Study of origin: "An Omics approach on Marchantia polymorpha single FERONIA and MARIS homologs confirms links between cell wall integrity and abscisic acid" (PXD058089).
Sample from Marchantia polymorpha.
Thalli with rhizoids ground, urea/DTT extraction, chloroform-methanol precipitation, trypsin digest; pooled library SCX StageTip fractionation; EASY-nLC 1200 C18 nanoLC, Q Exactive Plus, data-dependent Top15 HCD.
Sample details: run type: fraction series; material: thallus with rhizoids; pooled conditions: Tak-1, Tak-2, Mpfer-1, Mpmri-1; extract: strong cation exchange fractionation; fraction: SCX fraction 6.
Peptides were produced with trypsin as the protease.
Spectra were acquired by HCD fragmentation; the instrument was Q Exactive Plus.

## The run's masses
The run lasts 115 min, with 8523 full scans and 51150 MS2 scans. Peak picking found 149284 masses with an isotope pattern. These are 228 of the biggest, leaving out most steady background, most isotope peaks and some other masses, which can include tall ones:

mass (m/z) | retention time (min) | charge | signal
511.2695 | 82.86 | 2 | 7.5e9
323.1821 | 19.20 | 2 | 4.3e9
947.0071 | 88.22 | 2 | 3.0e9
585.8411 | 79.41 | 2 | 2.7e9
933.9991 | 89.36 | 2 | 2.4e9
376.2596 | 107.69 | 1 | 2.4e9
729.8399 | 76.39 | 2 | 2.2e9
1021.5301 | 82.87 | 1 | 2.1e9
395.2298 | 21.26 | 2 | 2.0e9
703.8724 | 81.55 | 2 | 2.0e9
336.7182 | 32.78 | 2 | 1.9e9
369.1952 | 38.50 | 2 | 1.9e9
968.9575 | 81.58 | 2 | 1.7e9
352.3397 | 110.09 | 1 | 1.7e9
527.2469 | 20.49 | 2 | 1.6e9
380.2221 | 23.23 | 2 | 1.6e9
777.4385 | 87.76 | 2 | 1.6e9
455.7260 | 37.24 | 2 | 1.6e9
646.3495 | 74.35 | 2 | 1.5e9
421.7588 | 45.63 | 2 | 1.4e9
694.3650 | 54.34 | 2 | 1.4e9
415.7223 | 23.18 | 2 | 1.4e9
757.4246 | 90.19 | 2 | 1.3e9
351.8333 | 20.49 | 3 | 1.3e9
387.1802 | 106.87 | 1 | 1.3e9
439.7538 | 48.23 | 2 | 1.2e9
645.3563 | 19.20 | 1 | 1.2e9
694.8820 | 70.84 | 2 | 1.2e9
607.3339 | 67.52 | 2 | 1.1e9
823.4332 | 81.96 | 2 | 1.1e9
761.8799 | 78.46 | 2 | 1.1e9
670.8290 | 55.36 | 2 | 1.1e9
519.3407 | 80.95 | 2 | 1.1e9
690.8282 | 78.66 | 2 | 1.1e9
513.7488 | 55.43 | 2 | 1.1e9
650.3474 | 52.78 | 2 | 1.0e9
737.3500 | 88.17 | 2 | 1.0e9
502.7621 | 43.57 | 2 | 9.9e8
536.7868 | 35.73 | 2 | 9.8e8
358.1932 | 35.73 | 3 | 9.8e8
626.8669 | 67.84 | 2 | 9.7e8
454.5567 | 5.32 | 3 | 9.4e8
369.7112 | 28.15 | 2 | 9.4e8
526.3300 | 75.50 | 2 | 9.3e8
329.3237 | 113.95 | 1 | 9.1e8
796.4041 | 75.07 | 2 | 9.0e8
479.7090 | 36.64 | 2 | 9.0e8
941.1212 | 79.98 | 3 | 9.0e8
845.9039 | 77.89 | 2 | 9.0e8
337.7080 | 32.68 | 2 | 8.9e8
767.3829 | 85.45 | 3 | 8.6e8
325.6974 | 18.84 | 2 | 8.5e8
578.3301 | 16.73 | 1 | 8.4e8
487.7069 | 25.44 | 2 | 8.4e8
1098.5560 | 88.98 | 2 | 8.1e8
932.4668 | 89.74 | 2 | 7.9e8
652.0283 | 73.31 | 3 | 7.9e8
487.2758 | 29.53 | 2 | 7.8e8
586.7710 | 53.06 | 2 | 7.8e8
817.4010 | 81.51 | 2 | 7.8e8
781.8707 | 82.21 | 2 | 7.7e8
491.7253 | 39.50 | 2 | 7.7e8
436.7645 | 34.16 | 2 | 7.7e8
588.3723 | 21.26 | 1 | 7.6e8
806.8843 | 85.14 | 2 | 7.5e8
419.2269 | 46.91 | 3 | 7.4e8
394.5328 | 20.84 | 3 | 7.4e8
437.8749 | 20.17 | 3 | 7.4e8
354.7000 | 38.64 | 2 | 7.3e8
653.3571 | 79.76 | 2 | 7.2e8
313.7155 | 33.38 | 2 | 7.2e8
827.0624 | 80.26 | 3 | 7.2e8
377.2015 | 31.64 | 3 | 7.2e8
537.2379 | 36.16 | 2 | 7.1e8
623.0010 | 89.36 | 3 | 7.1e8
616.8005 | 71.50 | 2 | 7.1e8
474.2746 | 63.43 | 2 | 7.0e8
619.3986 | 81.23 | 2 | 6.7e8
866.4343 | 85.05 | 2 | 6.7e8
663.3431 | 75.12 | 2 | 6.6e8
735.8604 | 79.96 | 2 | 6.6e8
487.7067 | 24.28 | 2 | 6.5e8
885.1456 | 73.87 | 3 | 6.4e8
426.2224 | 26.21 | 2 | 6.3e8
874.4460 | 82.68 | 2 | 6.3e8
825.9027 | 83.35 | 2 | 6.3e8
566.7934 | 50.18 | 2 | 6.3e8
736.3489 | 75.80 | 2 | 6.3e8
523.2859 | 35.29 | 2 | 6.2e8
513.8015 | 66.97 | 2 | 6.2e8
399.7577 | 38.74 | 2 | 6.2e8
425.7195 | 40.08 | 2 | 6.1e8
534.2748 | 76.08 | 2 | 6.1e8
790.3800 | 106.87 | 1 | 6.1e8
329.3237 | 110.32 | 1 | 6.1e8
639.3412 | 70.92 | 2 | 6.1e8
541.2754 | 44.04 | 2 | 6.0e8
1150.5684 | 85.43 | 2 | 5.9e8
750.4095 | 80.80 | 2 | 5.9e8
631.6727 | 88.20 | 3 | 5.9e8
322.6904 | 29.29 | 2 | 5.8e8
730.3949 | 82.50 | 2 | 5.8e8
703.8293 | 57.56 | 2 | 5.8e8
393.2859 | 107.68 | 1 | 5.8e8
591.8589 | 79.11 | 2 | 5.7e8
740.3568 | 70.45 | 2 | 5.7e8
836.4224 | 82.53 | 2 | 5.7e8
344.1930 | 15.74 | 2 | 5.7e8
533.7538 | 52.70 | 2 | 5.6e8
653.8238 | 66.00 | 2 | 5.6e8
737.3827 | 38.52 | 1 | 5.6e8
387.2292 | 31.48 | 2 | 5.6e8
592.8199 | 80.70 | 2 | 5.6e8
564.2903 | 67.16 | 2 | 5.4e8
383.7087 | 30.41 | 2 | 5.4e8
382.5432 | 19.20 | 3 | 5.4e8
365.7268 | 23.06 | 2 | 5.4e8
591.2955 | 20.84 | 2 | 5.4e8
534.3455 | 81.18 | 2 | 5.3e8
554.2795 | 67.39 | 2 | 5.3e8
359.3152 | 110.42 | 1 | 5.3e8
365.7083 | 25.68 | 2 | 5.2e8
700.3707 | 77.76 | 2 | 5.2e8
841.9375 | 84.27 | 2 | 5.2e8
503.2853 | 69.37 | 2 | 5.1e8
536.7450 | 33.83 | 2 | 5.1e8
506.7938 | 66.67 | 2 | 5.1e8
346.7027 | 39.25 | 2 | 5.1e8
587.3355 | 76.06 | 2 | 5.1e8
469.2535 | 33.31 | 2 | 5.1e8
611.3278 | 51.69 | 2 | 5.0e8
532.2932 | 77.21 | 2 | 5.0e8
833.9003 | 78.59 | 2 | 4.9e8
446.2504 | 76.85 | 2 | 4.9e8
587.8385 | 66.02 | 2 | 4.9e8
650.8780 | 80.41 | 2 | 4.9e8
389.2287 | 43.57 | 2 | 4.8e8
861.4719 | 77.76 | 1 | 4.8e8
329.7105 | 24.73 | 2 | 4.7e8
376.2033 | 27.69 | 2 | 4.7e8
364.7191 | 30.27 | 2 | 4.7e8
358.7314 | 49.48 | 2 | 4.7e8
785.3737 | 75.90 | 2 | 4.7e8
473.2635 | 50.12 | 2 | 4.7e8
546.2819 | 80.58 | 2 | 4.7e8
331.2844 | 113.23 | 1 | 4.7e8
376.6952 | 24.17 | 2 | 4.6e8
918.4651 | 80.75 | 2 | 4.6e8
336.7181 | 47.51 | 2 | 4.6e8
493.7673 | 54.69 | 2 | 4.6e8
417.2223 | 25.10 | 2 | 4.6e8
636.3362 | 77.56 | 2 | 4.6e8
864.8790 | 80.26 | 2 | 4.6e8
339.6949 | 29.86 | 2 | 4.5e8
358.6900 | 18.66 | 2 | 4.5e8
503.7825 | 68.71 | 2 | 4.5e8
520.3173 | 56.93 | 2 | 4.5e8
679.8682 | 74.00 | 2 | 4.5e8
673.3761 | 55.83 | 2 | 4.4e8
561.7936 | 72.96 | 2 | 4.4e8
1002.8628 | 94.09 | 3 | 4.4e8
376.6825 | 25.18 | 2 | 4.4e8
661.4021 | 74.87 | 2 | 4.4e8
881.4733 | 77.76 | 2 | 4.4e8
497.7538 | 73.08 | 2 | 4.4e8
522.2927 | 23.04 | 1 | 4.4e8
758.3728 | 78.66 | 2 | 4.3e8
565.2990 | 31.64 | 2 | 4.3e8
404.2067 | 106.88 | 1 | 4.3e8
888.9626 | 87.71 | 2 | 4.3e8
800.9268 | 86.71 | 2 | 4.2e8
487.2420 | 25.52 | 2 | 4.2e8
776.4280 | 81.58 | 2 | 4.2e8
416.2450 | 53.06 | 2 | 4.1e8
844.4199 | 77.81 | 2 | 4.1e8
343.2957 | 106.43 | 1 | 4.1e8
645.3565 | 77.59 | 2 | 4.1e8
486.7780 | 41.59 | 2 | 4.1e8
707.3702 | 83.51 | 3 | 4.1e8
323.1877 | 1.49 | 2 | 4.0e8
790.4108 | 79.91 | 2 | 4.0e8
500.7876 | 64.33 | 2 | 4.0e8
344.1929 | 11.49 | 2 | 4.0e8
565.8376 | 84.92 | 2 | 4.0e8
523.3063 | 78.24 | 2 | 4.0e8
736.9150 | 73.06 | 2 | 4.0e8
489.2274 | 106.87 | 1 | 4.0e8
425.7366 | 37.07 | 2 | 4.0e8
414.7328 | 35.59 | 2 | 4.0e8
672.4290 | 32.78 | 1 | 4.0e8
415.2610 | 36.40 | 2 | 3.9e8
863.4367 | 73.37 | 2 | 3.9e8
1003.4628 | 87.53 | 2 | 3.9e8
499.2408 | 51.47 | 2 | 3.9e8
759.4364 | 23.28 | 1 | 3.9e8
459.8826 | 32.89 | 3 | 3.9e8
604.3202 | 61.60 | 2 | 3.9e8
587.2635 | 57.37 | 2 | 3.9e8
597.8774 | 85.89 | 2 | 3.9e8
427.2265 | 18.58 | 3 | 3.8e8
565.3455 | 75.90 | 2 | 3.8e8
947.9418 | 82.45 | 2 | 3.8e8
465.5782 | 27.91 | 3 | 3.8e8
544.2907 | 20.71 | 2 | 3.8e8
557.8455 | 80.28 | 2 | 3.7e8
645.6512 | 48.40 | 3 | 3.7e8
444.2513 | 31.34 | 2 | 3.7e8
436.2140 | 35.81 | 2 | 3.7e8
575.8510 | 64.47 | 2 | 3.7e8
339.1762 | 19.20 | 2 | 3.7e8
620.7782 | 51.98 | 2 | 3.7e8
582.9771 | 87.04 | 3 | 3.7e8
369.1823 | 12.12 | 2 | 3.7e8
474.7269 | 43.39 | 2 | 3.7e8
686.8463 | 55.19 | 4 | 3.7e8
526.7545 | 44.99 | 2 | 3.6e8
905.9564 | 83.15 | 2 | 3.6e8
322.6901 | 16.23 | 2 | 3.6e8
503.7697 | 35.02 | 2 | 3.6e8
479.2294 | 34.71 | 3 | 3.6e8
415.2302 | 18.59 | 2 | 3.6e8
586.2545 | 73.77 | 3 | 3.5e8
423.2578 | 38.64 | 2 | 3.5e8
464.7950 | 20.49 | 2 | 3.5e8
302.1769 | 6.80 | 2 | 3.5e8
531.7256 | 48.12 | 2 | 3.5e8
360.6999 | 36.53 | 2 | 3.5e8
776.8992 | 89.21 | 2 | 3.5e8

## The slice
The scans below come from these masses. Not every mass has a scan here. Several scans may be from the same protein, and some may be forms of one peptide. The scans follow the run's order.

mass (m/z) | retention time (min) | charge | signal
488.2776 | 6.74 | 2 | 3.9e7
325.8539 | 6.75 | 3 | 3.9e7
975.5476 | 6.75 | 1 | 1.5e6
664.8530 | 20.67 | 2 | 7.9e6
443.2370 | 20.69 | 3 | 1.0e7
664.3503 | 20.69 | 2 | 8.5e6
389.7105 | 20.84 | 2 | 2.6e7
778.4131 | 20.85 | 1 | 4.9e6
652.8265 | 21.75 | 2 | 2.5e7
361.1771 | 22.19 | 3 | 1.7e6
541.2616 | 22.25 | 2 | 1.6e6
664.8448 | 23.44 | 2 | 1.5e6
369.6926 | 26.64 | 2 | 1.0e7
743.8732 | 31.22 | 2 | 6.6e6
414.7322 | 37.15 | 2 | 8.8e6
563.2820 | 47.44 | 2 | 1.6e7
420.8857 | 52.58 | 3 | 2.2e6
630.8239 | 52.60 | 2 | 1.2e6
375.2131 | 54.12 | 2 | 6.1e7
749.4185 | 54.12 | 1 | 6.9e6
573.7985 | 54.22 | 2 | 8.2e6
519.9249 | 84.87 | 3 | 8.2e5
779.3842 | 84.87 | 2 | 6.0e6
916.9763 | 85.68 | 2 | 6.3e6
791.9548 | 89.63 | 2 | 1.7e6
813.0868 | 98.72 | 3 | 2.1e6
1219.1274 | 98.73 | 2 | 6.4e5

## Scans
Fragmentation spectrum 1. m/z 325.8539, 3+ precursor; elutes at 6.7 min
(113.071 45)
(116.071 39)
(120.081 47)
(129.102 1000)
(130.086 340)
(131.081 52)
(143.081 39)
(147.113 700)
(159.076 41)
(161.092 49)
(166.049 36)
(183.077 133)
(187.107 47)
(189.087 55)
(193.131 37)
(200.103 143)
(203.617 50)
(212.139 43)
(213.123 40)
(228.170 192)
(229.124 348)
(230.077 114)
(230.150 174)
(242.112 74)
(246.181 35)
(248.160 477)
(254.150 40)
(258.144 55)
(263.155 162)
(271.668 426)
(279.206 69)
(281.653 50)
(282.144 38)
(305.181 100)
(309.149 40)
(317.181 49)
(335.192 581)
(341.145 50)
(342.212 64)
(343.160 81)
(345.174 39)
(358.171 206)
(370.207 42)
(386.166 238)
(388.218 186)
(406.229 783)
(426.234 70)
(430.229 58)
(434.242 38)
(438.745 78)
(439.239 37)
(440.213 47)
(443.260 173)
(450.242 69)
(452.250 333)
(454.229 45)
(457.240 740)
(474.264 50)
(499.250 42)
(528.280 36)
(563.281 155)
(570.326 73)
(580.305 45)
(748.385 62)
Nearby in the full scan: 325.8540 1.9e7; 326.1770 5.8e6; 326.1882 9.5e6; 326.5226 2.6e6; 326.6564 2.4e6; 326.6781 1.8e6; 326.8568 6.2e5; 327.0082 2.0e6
What each peak is: [(116.071, "y2-NH3²⁺"), (129.102, "y1-H2O"), (130.086, "y1-NH3"), (131.081, "internal-AS-CO"), (147.113, "y1"), (159.076, "internal-AS"), (161.092, "internal-ST-CO"), (189.087, "internal-ST"), (203.617, "y4²⁺"), (228.170, "b2"), (229.124, "b4²⁺"), (230.077, "internal-ND"), (230.150, "y2-H2O"), (248.160, "y2"), (317.181, "y3-H2O"), (335.192, "y3"), (342.212, "b3"), (343.160, "internal-NDI"), (358.171, "internal-KND"), (388.218, "y4-H2O"), (406.229, "y4"), (430.229, "y8-NH3²⁺"), (438.745, "y8²⁺"), (440.213, "b4-NH3"), (457.240, "b4"), (570.326, "b5"), (748.385, "y7")]
Candidates:
- VKNDIASTK | confident
From: Uncharacterized protein (Mp_4g15750, A0AAF6BAA6)

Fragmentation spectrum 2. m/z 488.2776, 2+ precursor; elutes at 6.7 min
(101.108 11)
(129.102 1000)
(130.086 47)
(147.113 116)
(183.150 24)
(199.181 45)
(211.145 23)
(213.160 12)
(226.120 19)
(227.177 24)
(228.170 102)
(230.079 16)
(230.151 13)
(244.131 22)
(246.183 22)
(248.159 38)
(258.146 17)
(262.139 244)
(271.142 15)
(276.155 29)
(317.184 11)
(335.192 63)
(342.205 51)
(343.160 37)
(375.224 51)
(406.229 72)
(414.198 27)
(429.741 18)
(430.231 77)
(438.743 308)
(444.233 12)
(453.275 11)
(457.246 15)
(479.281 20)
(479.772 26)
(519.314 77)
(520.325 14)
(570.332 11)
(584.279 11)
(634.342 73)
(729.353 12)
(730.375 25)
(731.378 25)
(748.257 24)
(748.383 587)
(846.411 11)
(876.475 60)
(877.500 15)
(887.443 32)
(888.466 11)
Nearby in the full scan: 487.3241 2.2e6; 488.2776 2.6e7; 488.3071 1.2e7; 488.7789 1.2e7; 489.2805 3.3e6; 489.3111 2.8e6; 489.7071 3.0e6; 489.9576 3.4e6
The same neutral mass as scan 1, in a different charge state and at about the same time. The peaks in common include scan 1's b2, y1, y2, y3, y4, y7 and y8²⁺.
What each peak is: [(101.108, "K immonium"), (129.102, "y1-H2O"), (130.086, "y1-NH3"), (147.113, "y1"), (211.145, "b2-NH3"), (228.170, "b2"), (230.079, "internal-ND"), (230.151, "y2-H2O"), (248.159, "y2"), (317.184, "y3-H2O"), (335.192, "y3"), (343.160, "internal-NDI"), (406.229, "y4"), (414.198, "internal-NDIA"), (429.741, "y8-H2O²⁺"), (430.231, "y8-NH3²⁺"), (438.743, "y8²⁺"), (519.314, "y5"), (634.342, "y6"), (730.375, "y7-H2O"), (748.383, "y7"), (876.475, "y8")]
Candidates:
- VKNDIASTK | confident
From: Uncharacterized protein (Mp_4g15750, A0AAF6BAA6)

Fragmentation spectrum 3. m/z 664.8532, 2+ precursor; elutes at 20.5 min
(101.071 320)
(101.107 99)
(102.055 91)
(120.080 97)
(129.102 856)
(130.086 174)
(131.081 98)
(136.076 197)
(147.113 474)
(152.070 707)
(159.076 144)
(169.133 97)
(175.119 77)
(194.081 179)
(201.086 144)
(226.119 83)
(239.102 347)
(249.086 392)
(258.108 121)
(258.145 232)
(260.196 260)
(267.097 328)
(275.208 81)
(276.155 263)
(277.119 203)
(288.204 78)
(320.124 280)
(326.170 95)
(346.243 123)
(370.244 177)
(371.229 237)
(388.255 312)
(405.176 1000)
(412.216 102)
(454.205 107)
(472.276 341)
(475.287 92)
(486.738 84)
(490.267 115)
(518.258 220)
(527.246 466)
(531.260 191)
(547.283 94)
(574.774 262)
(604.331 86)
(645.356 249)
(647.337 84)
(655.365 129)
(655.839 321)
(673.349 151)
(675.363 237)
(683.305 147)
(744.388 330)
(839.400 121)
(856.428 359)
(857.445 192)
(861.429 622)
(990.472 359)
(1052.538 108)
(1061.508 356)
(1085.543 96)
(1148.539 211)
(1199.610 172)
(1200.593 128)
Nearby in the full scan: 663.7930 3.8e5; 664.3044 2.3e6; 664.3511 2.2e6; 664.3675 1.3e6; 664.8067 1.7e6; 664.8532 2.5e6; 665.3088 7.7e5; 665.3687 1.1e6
What each peak is: [(101.107, "a1"), (102.055, "E immonium"), (129.102, "y1-H2O"), (130.086, "y1-NH3"), (147.113, "y1"), (226.119, "b2-NH3"), (258.145, "y2-H2O"), (276.155, "y2"), (326.170, "internal-PVE"), (454.205, "b4-NH3"), (472.276, "y4"), (518.258, "b10-NH3²⁺"), (655.839, "parent-NH3²⁺"), (673.349, "y6"), (744.388, "y7"), (839.400, "b8-NH3"), (856.428, "b8"), (1052.538, "b10"), (1085.543, "y10"), (1199.610, "y11")]
Candidates:
- KNNNLASNPVEK with an M+1 precursor | confident
From: Uncharacterized protein (Mp_4g15750, A0AAF6BAA6)

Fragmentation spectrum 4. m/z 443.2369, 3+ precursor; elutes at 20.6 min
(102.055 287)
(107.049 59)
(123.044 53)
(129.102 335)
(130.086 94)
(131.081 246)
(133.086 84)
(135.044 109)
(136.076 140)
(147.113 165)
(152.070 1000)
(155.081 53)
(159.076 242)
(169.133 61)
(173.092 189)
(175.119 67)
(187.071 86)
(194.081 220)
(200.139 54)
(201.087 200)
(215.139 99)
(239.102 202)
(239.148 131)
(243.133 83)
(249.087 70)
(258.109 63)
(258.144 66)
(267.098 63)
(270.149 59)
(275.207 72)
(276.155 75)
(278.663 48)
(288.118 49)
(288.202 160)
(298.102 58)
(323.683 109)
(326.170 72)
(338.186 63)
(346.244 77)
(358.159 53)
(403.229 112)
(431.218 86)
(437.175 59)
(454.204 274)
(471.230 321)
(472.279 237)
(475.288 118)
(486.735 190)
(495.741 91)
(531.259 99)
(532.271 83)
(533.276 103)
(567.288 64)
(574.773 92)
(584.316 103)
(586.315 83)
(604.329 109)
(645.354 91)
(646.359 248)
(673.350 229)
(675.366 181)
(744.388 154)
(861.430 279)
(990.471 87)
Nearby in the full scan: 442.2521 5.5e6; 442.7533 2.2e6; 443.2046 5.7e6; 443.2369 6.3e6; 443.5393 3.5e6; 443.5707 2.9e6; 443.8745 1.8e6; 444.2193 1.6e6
What each peak is: [(102.055, "E immonium"), (129.102, "y1-H2O"), (130.086, "y1-NH3"), (147.113, "y1"), (258.144, "y2-H2O"), (276.155, "y2"), (326.170, "internal-PVE"), (454.204, "b4-NH3"), (471.230, "b4"), (472.279, "y4"), (567.288, "b5-NH3"), (584.316, "b5"), (586.315, "y5"), (673.350, "y6"), (744.388, "y7")]
Candidates:
- KNNNLASNPVEK | confident
From: Uncharacterized protein (Mp_4g15750, A0AAF6BAA6)

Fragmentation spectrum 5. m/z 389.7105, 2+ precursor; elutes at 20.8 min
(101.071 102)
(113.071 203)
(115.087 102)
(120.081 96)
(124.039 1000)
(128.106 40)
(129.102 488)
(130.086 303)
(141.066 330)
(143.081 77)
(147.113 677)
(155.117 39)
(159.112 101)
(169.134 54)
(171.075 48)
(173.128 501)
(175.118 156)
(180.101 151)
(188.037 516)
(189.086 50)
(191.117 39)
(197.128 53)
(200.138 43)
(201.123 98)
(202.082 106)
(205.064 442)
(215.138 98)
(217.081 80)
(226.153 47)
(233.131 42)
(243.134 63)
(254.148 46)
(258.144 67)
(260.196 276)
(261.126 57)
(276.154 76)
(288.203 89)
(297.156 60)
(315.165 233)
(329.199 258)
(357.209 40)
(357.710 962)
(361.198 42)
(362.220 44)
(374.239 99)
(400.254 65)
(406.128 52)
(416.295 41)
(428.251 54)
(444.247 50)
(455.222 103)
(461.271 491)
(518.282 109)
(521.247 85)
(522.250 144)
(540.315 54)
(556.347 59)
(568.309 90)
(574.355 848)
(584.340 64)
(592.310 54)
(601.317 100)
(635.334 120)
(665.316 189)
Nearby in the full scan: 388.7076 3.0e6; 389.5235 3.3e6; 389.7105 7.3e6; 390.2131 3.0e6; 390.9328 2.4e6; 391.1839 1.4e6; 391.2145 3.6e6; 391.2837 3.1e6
What each peak is: [(129.102, "y1-H2O"), (130.086, "y1-NH3"), (141.066, "b2-CH4SO"), (147.113, "y1"), (205.064, "b2"), (254.148, "b3-CH4SO"), (260.196, "y2"), (297.156, "internal-LSN-H2O"), (315.165, "internal-LSN"), (329.199, "y6-CH4SO²⁺"), (357.209, "y3-NH3"), (357.710, "parent-CH4SO²⁺"), (361.198, "y6²⁺"), (374.239, "y3"), (428.251, "internal-LSNL"), (444.247, "y4-NH3"), (455.222, "b5-CH4SO"), (461.271, "y4"), (556.347, "y5-H2O"), (568.309, "b6-CH4SO"), (574.355, "y5")]
Candidates:
- GM[Oxidation]LSNLK | confident
From: Uncharacterized protein (Mp_4g15750, A0AAF6BAA6)

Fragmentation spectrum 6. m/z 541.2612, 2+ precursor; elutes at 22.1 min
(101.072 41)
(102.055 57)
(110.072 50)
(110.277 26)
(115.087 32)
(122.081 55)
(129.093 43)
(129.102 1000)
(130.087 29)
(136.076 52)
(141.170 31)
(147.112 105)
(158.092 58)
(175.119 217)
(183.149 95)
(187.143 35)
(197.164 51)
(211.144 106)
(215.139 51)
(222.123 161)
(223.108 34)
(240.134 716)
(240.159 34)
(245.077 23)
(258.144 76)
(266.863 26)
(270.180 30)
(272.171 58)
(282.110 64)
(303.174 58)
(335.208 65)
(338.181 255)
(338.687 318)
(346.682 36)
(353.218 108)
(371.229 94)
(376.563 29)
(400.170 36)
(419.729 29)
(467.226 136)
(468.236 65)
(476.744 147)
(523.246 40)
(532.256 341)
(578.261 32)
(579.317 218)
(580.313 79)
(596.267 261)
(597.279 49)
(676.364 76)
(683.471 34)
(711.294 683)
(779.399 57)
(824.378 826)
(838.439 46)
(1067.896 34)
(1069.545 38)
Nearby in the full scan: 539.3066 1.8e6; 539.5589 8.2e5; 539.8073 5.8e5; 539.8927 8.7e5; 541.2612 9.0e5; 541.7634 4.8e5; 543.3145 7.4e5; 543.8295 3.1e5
What each peak is: [(102.055, "a1"), (136.076, "Y immonium"), (158.092, "y1-NH3"), (175.119, "y1"), (240.134, "b2-H2O"), (245.077, "internal-DE"), (258.144, "b2"), (338.181, "y2"), (353.218, "b3-H2O"), (371.229, "b3"), (467.226, "y3"), (476.744, "y7²⁺"), (532.256, "parent-H2O²⁺"), (578.261, "y4-H2O"), (596.267, "y4"), (711.294, "y5"), (824.378, "y6")]
Candidates:
- EKIDEEYR | confident
From: Transmembrane 9 superfamily member (Mp_4g15200, A0AAF6BA44)

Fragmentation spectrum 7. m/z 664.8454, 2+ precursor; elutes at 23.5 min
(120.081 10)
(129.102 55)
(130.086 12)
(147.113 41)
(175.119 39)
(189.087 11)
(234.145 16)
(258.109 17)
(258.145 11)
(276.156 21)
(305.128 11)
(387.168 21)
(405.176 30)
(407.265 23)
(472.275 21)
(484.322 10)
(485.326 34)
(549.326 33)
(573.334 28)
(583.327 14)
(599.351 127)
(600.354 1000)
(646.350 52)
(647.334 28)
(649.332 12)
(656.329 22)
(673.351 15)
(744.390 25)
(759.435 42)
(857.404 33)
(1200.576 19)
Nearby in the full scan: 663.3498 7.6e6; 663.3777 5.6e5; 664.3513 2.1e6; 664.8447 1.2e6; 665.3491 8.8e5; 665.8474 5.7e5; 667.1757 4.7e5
What each peak is: [(129.102, "y1-H2O"), (130.086, "y1-NH3"), (147.113, "y1"), (258.145, "y2-H2O"), (276.156, "y2"), (472.275, "y4"), (656.329, "b6"), (673.351, "y6"), (744.390, "y7"), (857.404, "b8"), (1200.576, "y11")]
Candidates:
- KN[Deamidated]NNLASNPVEK | possible
- KNN[Deamidated]NLASNPVEK | unlikely
- KNNN[Deamidated]LASNPVEK | unlikely
The site of the modification is ambiguous.
From: Uncharacterized protein (Mp_4g15750, A0AAF6BAA6)

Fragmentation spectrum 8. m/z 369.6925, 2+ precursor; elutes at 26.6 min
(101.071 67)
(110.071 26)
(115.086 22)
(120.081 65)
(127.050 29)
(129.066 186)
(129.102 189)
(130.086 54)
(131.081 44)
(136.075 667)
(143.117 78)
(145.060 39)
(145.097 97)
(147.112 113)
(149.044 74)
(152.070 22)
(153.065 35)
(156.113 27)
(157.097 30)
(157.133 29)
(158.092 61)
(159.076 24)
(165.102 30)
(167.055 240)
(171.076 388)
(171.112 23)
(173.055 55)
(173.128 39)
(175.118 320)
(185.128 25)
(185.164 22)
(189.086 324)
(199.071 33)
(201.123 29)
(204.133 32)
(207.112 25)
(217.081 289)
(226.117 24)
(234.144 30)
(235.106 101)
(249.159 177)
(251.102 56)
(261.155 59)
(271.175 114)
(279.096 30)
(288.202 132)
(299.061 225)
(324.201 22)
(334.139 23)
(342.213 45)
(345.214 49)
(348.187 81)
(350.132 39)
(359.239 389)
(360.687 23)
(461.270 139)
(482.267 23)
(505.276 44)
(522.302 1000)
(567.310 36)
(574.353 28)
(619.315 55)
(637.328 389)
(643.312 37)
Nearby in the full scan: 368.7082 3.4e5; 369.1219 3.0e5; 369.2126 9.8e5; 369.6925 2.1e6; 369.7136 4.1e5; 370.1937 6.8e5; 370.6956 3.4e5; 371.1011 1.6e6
What each peak is: no assignments
Candidates: no reliable match

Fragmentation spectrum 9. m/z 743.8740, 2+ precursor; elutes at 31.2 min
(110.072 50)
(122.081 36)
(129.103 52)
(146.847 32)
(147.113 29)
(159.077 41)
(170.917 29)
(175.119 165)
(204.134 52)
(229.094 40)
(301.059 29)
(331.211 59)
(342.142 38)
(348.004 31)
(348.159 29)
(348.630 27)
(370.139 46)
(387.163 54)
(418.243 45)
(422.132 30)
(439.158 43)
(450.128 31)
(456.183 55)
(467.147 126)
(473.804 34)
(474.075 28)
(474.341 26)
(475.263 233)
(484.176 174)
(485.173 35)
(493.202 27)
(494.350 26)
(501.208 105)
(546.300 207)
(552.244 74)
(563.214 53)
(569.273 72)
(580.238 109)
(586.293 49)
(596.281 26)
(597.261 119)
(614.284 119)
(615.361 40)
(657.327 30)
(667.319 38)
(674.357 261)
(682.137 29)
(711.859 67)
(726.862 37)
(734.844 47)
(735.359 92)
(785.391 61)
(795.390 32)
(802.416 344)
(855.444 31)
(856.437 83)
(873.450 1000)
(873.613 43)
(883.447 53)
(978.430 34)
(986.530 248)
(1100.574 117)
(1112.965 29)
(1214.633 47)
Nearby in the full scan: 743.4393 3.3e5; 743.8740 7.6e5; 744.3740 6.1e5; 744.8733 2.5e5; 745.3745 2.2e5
What each peak is: [(159.077, "b2"), (175.119, "y1"), (229.094, "internal-NN"), (331.211, "y3"), (370.139, "b4-NH3"), (387.163, "b4"), (418.243, "y4"), (475.263, "y5"), (484.176, "b5-NH3"), (501.208, "b5"), (546.300, "y6"), (586.293, "a6"), (596.281, "b6-H2O"), (597.261, "b6-NH3"), (614.284, "b6"), (657.327, "y7-NH3"), (667.319, "b7-H2O"), (674.357, "y7"), (735.359, "parent-NH3²⁺"), (785.391, "y8-NH3"), (795.390, "b8-H2O"), (802.416, "y8"), (855.444, "y9-H2O"), (856.437, "y9-NH3"), (873.450, "y9"), (986.530, "y10"), (1100.574, "y11"), (1214.633, "y12")]
Candidates:
- TGNNNIAQQAGSGVR | confident
From: Uncharacterized protein (Mp_4g15750, A0AAF6BAA6)

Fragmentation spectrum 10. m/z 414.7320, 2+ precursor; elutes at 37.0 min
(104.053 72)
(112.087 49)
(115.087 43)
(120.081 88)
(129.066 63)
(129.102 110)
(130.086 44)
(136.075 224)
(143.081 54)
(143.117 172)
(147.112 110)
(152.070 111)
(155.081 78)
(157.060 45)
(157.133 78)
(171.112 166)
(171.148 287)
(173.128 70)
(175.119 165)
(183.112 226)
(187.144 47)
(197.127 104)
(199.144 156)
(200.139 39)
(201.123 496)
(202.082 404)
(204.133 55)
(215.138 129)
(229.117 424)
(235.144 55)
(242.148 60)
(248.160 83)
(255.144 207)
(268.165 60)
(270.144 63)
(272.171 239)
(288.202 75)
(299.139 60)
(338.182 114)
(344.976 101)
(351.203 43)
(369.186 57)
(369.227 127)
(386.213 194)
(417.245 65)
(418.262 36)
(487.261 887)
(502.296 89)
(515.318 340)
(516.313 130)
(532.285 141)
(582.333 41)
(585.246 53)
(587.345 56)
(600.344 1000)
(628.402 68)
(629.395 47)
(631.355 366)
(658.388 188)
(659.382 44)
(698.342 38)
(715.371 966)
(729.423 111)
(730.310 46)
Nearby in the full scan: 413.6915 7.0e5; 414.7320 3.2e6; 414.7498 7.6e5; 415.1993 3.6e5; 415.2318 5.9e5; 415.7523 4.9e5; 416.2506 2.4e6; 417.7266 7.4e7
What each peak is: [(112.087, "R-NH3 immonium"), (175.119, "y1"), (187.144, "internal-IT-CO"), (197.127, "internal-IT-H2O"), (201.123, "a2"), (215.138, "internal-IT"), (229.117, "b2"), (255.144, "y2-NH3"), (272.171, "y2"), (369.186, "y3-NH3"), (386.213, "y3"), (487.261, "y4"), (582.333, "y5-H2O"), (600.344, "y5"), (698.342, "y6-NH3"), (715.371, "y6")]
Candidates:
- LDITNPR | confident
From: Hflx-type G domain-containing protein (MARPO_0064s0088, A0A2R6WRD5)
Likely interfering peptide: VAAAVELR (2+, m/z 414.75): b2 171.112, b3 242.148, y2 288.202, y3 417.245, y4 516.313, y5 587.345, y6 658.388, y7 729.423

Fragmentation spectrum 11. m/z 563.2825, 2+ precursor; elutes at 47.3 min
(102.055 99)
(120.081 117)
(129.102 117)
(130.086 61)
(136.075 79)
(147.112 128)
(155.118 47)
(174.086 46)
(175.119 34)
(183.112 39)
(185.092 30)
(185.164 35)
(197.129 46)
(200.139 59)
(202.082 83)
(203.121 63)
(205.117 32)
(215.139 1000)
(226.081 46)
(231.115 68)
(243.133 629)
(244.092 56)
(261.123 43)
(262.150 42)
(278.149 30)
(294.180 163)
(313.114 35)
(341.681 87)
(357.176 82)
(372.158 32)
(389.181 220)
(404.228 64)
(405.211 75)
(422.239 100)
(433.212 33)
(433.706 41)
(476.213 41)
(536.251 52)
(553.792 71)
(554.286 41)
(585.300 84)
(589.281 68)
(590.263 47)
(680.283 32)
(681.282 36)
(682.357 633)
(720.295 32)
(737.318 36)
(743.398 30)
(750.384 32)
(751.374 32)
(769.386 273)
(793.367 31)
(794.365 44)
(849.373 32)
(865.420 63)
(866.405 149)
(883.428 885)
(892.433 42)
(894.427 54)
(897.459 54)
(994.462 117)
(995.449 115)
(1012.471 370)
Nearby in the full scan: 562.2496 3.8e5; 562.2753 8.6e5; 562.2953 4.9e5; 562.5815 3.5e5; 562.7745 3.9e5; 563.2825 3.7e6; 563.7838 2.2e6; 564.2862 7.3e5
What each peak is: [(102.055, "E immonium"), (120.081, "F immonium"), (129.102, "y1-H2O"), (130.086, "y1-NH3"), (136.075, "Y immonium"), (147.112, "y1"), (174.086, "internal-NS-CO"), (185.092, "internal-SP"), (202.082, "internal-NS"), (215.139, "a2"), (226.081, "internal-EN-H2O"), (243.133, "b2"), (244.092, "internal-EN"), (261.123, "internal-PY"), (294.180, "y2"), (341.681, "y5²⁺"), (357.176, "b3"), (389.181, "internal-PYQ"), (404.228, "y3-H2O"), (405.211, "y3-NH3"), (422.239, "y3"), (433.212, "y7-H2O²⁺"), (433.706, "y7-NH3²⁺"), (476.213, "internal-SPYQ"), (536.251, "internal-PYQF"), (585.300, "y4"), (682.357, "y5"), (751.374, "y6-H2O"), (769.386, "y6"), (865.420, "y7-H2O"), (866.405, "y7-NH3"), (883.428, "y7"), (994.462, "y8-H2O"), (995.449, "y8-NH3"), (1012.471, "y8")]
Candidates:
- IENSPYQFK | confident
From: Transmembrane 9 superfamily member (Mp_4g15200, A0AAF6BA44)

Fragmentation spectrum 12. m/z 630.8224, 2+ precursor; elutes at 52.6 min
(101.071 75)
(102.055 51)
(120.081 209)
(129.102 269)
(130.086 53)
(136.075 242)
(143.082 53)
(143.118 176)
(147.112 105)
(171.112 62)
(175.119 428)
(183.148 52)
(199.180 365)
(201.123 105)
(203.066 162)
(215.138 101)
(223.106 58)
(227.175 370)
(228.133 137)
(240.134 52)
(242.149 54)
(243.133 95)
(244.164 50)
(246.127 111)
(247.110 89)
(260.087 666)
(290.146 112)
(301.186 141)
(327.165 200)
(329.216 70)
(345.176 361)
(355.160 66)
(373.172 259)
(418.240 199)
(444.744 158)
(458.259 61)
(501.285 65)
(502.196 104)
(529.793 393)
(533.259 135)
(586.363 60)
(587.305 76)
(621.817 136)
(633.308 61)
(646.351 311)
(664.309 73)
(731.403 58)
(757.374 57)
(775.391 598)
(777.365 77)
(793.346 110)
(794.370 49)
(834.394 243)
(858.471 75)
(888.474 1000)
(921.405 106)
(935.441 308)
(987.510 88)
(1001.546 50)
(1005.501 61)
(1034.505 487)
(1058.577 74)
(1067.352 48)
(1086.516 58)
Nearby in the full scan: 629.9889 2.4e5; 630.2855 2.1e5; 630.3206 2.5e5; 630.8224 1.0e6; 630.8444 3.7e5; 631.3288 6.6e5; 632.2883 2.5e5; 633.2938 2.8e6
What each peak is: [(102.055, "E immonium"), (143.118, "internal-GI-CO"), (171.112, "internal-GI"), (175.119, "y1"), (199.180, "internal-IL-CO"), (203.066, "b2"), (215.138, "internal-LE-CO"), (227.175, "internal-IL"), (243.133, "internal-LE"), (260.087, "b3"), (290.146, "y2"), (345.176, "a4"), (355.160, "b4-H2O"), (373.172, "b4"), (418.240, "y3"), (444.744, "y7²⁺"), (501.285, "y8²⁺"), (529.793, "y9²⁺"), (533.259, "y4"), (587.305, "y10²⁺"), (621.817, "parent-H2O²⁺"), (646.351, "y5"), (757.374, "y6-H2O"), (775.391, "y6"), (888.474, "y7"), (1001.546, "y8"), (1058.577, "y9"), (1086.516, "b10")]
Candidates:
- SDGILELDKDR | confident
From: Hflx-type G domain-containing protein (MARPO_0064s0088, A0A2R6WRD5)

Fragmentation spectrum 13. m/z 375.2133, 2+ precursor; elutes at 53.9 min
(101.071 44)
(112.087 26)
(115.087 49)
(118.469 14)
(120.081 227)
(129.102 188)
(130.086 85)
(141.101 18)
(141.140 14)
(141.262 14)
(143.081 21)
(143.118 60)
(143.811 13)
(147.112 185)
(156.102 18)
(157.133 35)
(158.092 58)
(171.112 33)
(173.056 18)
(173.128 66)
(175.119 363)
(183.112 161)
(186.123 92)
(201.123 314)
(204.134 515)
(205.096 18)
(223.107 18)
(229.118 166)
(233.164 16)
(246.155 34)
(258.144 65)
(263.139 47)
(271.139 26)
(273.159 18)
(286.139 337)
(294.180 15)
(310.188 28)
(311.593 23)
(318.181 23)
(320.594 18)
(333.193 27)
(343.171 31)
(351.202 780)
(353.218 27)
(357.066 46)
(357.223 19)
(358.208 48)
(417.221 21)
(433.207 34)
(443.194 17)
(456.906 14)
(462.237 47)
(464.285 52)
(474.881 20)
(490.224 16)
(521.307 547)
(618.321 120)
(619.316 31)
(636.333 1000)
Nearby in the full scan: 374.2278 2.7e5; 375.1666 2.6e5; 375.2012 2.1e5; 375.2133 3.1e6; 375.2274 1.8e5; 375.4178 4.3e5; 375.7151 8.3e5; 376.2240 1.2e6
What each peak is: [(120.081, "F immonium"), (129.102, "y1-H2O"), (130.086, "y1-NH3"), (143.118, "internal-GI-CO"), (147.112, "y1"), (171.112, "internal-GI"), (173.056, "internal-DG"), (186.123, "y2-H2O"), (201.123, "a2"), (204.134, "y2"), (205.096, "internal-FG"), (229.118, "b2"), (258.144, "a3"), (286.139, "b3"), (318.181, "internal-GIF"), (333.193, "y3-H2O"), (351.202, "y3"), (433.207, "internal-DGIF"), (464.285, "y4"), (521.307, "y5"), (618.321, "y6-H2O"), (636.333, "y6")]
Candidates:
- IDGIFGK | confident
From: Uncharacterized protein (Mp_4g15750, A0AAF6BAA6)

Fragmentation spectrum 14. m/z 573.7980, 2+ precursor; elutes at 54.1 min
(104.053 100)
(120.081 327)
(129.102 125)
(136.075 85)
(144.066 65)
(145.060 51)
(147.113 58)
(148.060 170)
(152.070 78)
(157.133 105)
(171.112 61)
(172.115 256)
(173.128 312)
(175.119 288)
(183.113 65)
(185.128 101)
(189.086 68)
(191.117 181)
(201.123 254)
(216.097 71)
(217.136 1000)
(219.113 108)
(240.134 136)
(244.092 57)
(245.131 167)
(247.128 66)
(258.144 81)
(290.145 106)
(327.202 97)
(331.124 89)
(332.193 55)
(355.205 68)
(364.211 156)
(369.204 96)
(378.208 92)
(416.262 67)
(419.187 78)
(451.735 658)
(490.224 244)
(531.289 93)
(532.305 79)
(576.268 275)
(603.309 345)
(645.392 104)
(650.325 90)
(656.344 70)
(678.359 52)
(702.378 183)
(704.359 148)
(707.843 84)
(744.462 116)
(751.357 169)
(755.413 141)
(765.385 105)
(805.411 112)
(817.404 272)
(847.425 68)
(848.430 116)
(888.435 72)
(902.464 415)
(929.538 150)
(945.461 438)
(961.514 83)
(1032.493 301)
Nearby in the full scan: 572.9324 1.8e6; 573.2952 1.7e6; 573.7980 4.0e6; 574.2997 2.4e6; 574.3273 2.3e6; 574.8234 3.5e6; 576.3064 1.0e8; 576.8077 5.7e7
What each peak is: [(173.128, "a2"), (175.119, "y1"), (183.113, "b2-H2O"), (201.123, "b2"), (216.097, "internal-SGA"), (240.134, "b3-H2O"), (244.092, "internal-GAD"), (258.144, "b3"), (290.145, "y2"), (331.124, "internal-SGAD"), (419.187, "y3"), (490.224, "y4"), (603.309, "y5"), (702.378, "y6"), (817.404, "y7"), (888.435, "y8"), (945.461, "y9"), (1032.493, "y10")]
Candidates:
- LSGADVLAEDR with an M+1 precursor | confident
From: Hflx-type G domain-containing protein (MARPO_0064s0088, A0A2R6WRD5)

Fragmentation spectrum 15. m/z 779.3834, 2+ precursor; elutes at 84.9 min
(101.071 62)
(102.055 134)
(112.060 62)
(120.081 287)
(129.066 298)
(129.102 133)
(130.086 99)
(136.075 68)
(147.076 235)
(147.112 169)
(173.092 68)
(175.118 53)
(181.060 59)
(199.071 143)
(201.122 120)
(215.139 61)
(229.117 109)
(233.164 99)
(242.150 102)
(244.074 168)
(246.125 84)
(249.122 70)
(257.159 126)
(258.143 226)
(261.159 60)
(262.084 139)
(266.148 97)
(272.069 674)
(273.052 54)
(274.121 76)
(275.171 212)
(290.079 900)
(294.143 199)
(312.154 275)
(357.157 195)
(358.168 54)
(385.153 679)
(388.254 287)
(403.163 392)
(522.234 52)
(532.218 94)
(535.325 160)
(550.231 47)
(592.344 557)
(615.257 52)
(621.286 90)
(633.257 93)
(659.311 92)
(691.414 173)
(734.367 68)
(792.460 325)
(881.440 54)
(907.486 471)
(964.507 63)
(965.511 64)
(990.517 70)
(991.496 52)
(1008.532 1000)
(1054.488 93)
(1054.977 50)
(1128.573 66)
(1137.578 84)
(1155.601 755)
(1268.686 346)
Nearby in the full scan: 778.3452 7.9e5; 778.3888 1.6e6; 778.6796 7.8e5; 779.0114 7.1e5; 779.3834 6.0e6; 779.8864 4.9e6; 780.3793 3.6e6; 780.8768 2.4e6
What each peak is: [(101.071, "Q immonium"), (102.055, "a1"), (120.081, "F immonium"), (129.102, "y1-H2O"), (130.086, "y1-NH3"), (147.112, "y1"), (201.122, "internal-TV"), (233.164, "internal-LF-CO"), (242.150, "internal-IQ"), (246.125, "internal-C[Carbamidomethyl]L-CO"), (249.122, "internal-FT"), (257.159, "y2-H2O"), (258.143, "y2-NH3"), (261.159, "internal-LF"), (262.084, "a2"), (272.069, "b2-H2O"), (274.121, "internal-C[Carbamidomethyl]L"), (275.171, "y2"), (290.079, "b2"), (385.153, "b3-H2O"), (388.254, "y3"), (403.163, "b3"), (522.234, "a4"), (532.218, "b4-H2O"), (535.325, "y4"), (550.231, "b4"), (592.344, "y5"), (691.414, "y6"), (792.460, "y7"), (907.486, "y8"), (990.517, "y9-H2O"), (1008.532, "y9"), (1155.601, "y10"), (1268.686, "y11")]
Candidates:
- EC[Carbamidomethyl]LFTDTVGFIQK | confident
From: Hflx-type G domain-containing protein (MARPO_0064s0088, A0A2R6WRD5)

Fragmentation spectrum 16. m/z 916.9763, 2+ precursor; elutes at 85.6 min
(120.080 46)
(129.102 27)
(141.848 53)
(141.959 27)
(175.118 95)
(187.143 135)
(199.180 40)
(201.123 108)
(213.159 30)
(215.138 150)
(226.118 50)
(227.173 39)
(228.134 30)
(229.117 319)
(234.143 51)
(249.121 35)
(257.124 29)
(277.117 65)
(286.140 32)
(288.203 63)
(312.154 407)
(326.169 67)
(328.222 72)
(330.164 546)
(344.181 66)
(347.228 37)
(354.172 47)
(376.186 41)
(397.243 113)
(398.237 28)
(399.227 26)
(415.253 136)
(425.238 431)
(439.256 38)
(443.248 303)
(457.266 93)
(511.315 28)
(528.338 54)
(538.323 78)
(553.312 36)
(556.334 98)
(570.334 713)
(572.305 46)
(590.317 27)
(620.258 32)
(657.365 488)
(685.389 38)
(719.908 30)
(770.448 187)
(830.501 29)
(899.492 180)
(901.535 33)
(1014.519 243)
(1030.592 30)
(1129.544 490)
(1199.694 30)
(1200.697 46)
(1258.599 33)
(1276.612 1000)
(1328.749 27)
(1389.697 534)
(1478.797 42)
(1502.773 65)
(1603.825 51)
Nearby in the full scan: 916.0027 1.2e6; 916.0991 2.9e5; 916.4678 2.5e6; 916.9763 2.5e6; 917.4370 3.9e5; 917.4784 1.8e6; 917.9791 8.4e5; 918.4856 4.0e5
What each peak is: [(120.080, "F immonium"), (175.118, "y1"), (187.143, "internal-TI-CO"), (199.180, "internal-II-CO"), (201.123, "a2"), (215.138, "internal-TI"), (227.173, "internal-II"), (229.117, "b2"), (288.203, "y2"), (312.154, "b3-H2O"), (326.169, "internal-ETI-H2O"), (328.222, "internal-TII"), (330.164, "b3"), (344.181, "internal-ETI"), (376.186, "internal-IFD"), (415.253, "a4"), (425.238, "b4-H2O"), (443.248, "b4"), (457.266, "internal-ETII"), (528.338, "a5"), (538.323, "b5-H2O"), (553.312, "y5-NH3"), (556.334, "b5"), (570.334, "y5"), (657.365, "y6"), (685.389, "b6-H2O"), (770.448, "y7"), (899.492, "y8"), (1014.519, "y9"), (1129.544, "y10"), (1258.599, "y11-H2O"), (1276.612, "y11"), (1389.697, "y12"), (1502.773, "y13"), (1603.825, "y14")]
Candidates:
- VETIIFDDELSPGQLR with an M+1 precursor | confident
From: Hflx-type G domain-containing protein (MARPO_0064s0088, A0A2R6WRD5)

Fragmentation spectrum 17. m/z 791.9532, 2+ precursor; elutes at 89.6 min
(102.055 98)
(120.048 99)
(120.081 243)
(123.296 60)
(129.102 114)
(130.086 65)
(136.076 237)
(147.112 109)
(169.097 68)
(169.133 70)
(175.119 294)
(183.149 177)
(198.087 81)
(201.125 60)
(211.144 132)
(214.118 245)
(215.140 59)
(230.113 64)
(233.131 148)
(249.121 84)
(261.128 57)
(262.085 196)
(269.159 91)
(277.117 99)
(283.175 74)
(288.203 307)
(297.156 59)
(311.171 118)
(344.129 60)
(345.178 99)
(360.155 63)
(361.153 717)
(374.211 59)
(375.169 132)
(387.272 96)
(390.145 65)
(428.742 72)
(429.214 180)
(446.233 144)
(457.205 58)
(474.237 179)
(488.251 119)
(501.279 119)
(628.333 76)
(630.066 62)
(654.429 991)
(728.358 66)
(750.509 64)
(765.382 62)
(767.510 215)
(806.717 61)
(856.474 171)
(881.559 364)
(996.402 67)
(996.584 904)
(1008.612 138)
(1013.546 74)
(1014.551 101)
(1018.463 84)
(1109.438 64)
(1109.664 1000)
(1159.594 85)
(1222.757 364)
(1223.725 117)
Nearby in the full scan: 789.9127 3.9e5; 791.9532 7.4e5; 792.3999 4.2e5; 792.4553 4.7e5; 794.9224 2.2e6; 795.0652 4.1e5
What each peak is: [(175.119, "y1"), (183.149, "internal-LP-CO"), (211.144, "internal-LP"), (214.118, "b2"), (233.131, "internal-M[Oxidation]I-CO"), (261.128, "internal-M[Oxidation]I"), (262.085, "internal-NM[Oxidation]"), (288.203, "y2"), (297.156, "b3-CH4SO"), (344.129, "b3-NH3"), (361.153, "b3"), (374.211, "internal-M[Oxidation]IL"), (375.169, "internal-NM[Oxidation]I"), (387.272, "y3"), (474.237, "b4"), (488.251, "internal-NM[Oxidation]IL"), (654.429, "y6"), (767.510, "y7"), (881.559, "y8"), (996.584, "y9"), (1109.664, "y10"), (1222.757, "y11")]
Candidates:
- VNM[Oxidation]ILDNLPVAVLR | confident
From: Transmembrane 9 superfamily member (Mp_4g15200, A0AAF6BA44)

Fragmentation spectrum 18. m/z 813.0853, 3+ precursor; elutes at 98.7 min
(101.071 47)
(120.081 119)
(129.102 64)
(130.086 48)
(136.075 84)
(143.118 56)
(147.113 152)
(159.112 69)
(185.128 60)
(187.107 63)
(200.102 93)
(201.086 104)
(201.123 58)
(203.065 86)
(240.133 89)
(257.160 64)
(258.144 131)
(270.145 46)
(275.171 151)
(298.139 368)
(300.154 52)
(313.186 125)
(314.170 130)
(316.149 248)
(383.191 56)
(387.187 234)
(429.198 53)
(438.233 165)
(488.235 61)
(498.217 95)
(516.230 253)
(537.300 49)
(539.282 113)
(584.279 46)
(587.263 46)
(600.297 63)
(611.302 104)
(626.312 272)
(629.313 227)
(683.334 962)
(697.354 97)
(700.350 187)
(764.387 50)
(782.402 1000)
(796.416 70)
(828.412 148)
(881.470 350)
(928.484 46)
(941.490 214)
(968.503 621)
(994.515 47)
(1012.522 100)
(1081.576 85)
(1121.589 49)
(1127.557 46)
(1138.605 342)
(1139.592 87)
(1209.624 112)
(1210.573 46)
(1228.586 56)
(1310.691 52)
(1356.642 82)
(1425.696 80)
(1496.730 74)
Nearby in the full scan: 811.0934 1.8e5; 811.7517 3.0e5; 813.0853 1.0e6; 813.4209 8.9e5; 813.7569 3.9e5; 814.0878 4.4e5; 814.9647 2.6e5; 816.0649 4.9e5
What each peak is: [(101.071, "Q immonium"), (129.102, "y1-H2O"), (130.086, "y1-NH3"), (136.075, "Y immonium"), (147.113, "y1"), (159.112, "internal-SV-CO"), (185.128, "internal-LA"), (187.107, "internal-SV"), (200.102, "internal-AQ"), (201.086, "internal-AE"), (201.123, "internal-SL"), (203.065, "b2"), (257.160, "y2-H2O"), (258.144, "y2-NH3"), (270.145, "y4²⁺"), (275.171, "y2"), (298.139, "b3-H2O"), (300.154, "internal-LAD"), (313.186, "internal-LAQ"), (314.170, "internal-LAE"), (316.149, "b3"), (383.191, "y7-NH3²⁺"), (387.187, "b4"), (438.233, "y3"), (488.235, "a5"), (498.217, "b5-H2O"), (516.230, "b5"), (539.282, "y4"), (611.302, "b6-H2O"), (626.312, "y5"), (629.313, "b6"), (683.334, "y6"), (700.350, "b7"), (764.387, "y7-H2O"), (782.402, "y7"), (796.416, "y16-H2O²⁺"), (828.412, "b8"), (881.470, "y8"), (941.490, "b9"), (968.503, "y9"), (994.515, "b10-H2O"), (1012.522, "b10"), (1081.576, "y10"), (1121.589, "y11-NH3"), (1127.557, "b11"), (1138.605, "y11"), (1228.586, "b12"), (1310.691, "y13"), (1356.642, "b14")]
Candidates:
- DSLAELAQLADTAGLSVVGSTYQK | confident
From: Hflx-type G domain-containing protein (MARPO_0064s0088, A0A2R6WRD5)

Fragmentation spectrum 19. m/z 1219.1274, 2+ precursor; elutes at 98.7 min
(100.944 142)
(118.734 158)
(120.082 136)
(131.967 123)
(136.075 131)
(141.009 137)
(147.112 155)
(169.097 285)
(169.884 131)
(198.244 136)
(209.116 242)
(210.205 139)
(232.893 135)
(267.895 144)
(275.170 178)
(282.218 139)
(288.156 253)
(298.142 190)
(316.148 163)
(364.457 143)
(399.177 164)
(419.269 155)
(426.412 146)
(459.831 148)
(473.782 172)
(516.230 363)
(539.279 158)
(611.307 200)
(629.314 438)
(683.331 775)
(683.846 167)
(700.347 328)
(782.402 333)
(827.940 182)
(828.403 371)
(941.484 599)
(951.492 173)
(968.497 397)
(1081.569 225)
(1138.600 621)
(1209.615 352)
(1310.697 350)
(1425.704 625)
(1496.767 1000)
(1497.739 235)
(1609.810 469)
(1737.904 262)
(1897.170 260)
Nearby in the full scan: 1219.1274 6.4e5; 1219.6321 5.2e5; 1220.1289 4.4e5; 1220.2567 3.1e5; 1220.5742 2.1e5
The same neutral mass as scan 18, in a different charge state and at about the same time. Shared peaks include scan 18's y2, y4, y6, y7, y9, y10, y11 and y13.
What each peak is: [(136.075, "Y immonium"), (147.112, "y1"), (275.170, "y2"), (288.156, "a3"), (298.142, "b3-H2O"), (316.148, "b3"), (516.230, "b5"), (539.279, "y4"), (611.307, "b6-H2O"), (629.314, "b6"), (683.331, "y6"), (700.347, "b7"), (782.402, "y7"), (828.403, "b8"), (941.484, "b9"), (951.492, "y9-NH3"), (968.497, "y9"), (1081.569, "y10"), (1138.600, "y11"), (1310.697, "y13"), (1425.704, "y14"), (1496.767, "y15"), (1609.810, "y16"), (1737.904, "y17")]
Candidates:
- DSLAELAQLADTAGLSVVGSTYQK | confident
From: Hflx-type G domain-containing protein (MARPO_0064s0088, A0A2R6WRD5)

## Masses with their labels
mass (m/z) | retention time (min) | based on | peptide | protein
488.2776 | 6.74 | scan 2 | VKNDIASTK | Uncharacterized protein (A0AAF6BAA6)
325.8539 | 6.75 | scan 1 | VKNDIASTK | Uncharacterized protein (A0AAF6BAA6)
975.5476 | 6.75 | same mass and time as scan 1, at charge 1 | VKNDIASTK | Uncharacterized protein (A0AAF6BAA6)
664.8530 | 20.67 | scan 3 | KNNNLASNPVEK with an M+1 precursor | Uncharacterized protein (A0AAF6BAA6)
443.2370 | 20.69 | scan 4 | KNNNLASNPVEK | Uncharacterized protein (A0AAF6BAA6)
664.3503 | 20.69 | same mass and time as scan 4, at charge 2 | KNNNLASNPVEK | Uncharacterized protein (A0AAF6BAA6)
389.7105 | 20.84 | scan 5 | GM[Oxidation]LSNLK | Uncharacterized protein (A0AAF6BAA6)
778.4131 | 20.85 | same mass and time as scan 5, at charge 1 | GM[Oxidation]LSNLK | Uncharacterized protein (A0AAF6BAA6)
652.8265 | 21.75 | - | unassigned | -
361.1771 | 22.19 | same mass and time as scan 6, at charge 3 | EKIDEEYR | Transmembrane 9 superfamily member (A0AAF6BA44)
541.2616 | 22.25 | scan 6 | EKIDEEYR | Transmembrane 9 superfamily member (A0AAF6BA44)
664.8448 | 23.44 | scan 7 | KN[Deamidated]NNLASNPVEK (site uncertain) | Uncharacterized protein (A0AAF6BAA6)
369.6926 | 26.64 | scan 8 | unassigned | -
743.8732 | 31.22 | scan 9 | TGNNNIAQQAGSGVR | Uncharacterized protein (A0AAF6BAA6)
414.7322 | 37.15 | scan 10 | LDITNPR | Hflx-type G domain-containing protein (A0A2R6WRD5)
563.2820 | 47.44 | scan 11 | IENSPYQFK | Transmembrane 9 superfamily member (A0AAF6BA44)
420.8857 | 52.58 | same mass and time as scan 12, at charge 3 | SDGILELDKDR | Hflx-type G domain-containing protein (A0A2R6WRD5)
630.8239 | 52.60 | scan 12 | SDGILELDKDR | Hflx-type G domain-containing protein (A0A2R6WRD5)
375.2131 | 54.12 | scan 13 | IDGIFGK | Uncharacterized protein (A0AAF6BAA6)
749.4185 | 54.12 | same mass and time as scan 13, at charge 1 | IDGIFGK | Uncharacterized protein (A0AAF6BAA6)
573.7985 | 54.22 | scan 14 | LSGADVLAEDR with an M+1 precursor | Hflx-type G domain-containing protein (A0A2R6WRD5)
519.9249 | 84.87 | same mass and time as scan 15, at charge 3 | EC[Carbamidomethyl]LFTDTVGFIQK | Hflx-type G domain-containing protein (A0A2R6WRD5)
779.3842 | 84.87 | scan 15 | EC[Carbamidomethyl]LFTDTVGFIQK | Hflx-type G domain-containing protein (A0A2R6WRD5)
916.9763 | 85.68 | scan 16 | VETIIFDDELSPGQLR with an M+1 precursor | Hflx-type G domain-containing protein (A0A2R6WRD5)
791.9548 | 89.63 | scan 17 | VNM[Oxidation]ILDNLPVAVLR | Transmembrane 9 superfamily member (A0AAF6BA44)
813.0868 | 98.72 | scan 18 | DSLAELAQLADTAGLSVVGSTYQK | Hflx-type G domain-containing protein (A0A2R6WRD5)
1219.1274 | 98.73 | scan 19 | DSLAELAQLADTAGLSVVGSTYQK | Hflx-type G domain-containing protein (A0A2R6WRD5)

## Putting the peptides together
- Scans 1, 2, 3, 4, 5, 7, 9 and 13: 5 peptides of Uncharacterized protein (Mp_4g15750, A0AAF6BAA6). These scans cover residues 124-138, 166-184, 200-208 and 238-244 of its 253 residues.
- Scans 6, 11 and 17: 3 peptides of Transmembrane 9 superfamily member (Mp_4g15200, A0AAF6BA44). These scans cover residues 94-102 and 128-149 of its 647 residues.
- Scans 10, 12, 14, 15, 16, 18 and 19: 6 peptides of Hflx-type G domain-containing protein (MARPO_0064s0088, A0A2R6WRD5). These scans cover residues 142-152, 262-292, 312-327, 455-465 and 484-496 of its 658 residues.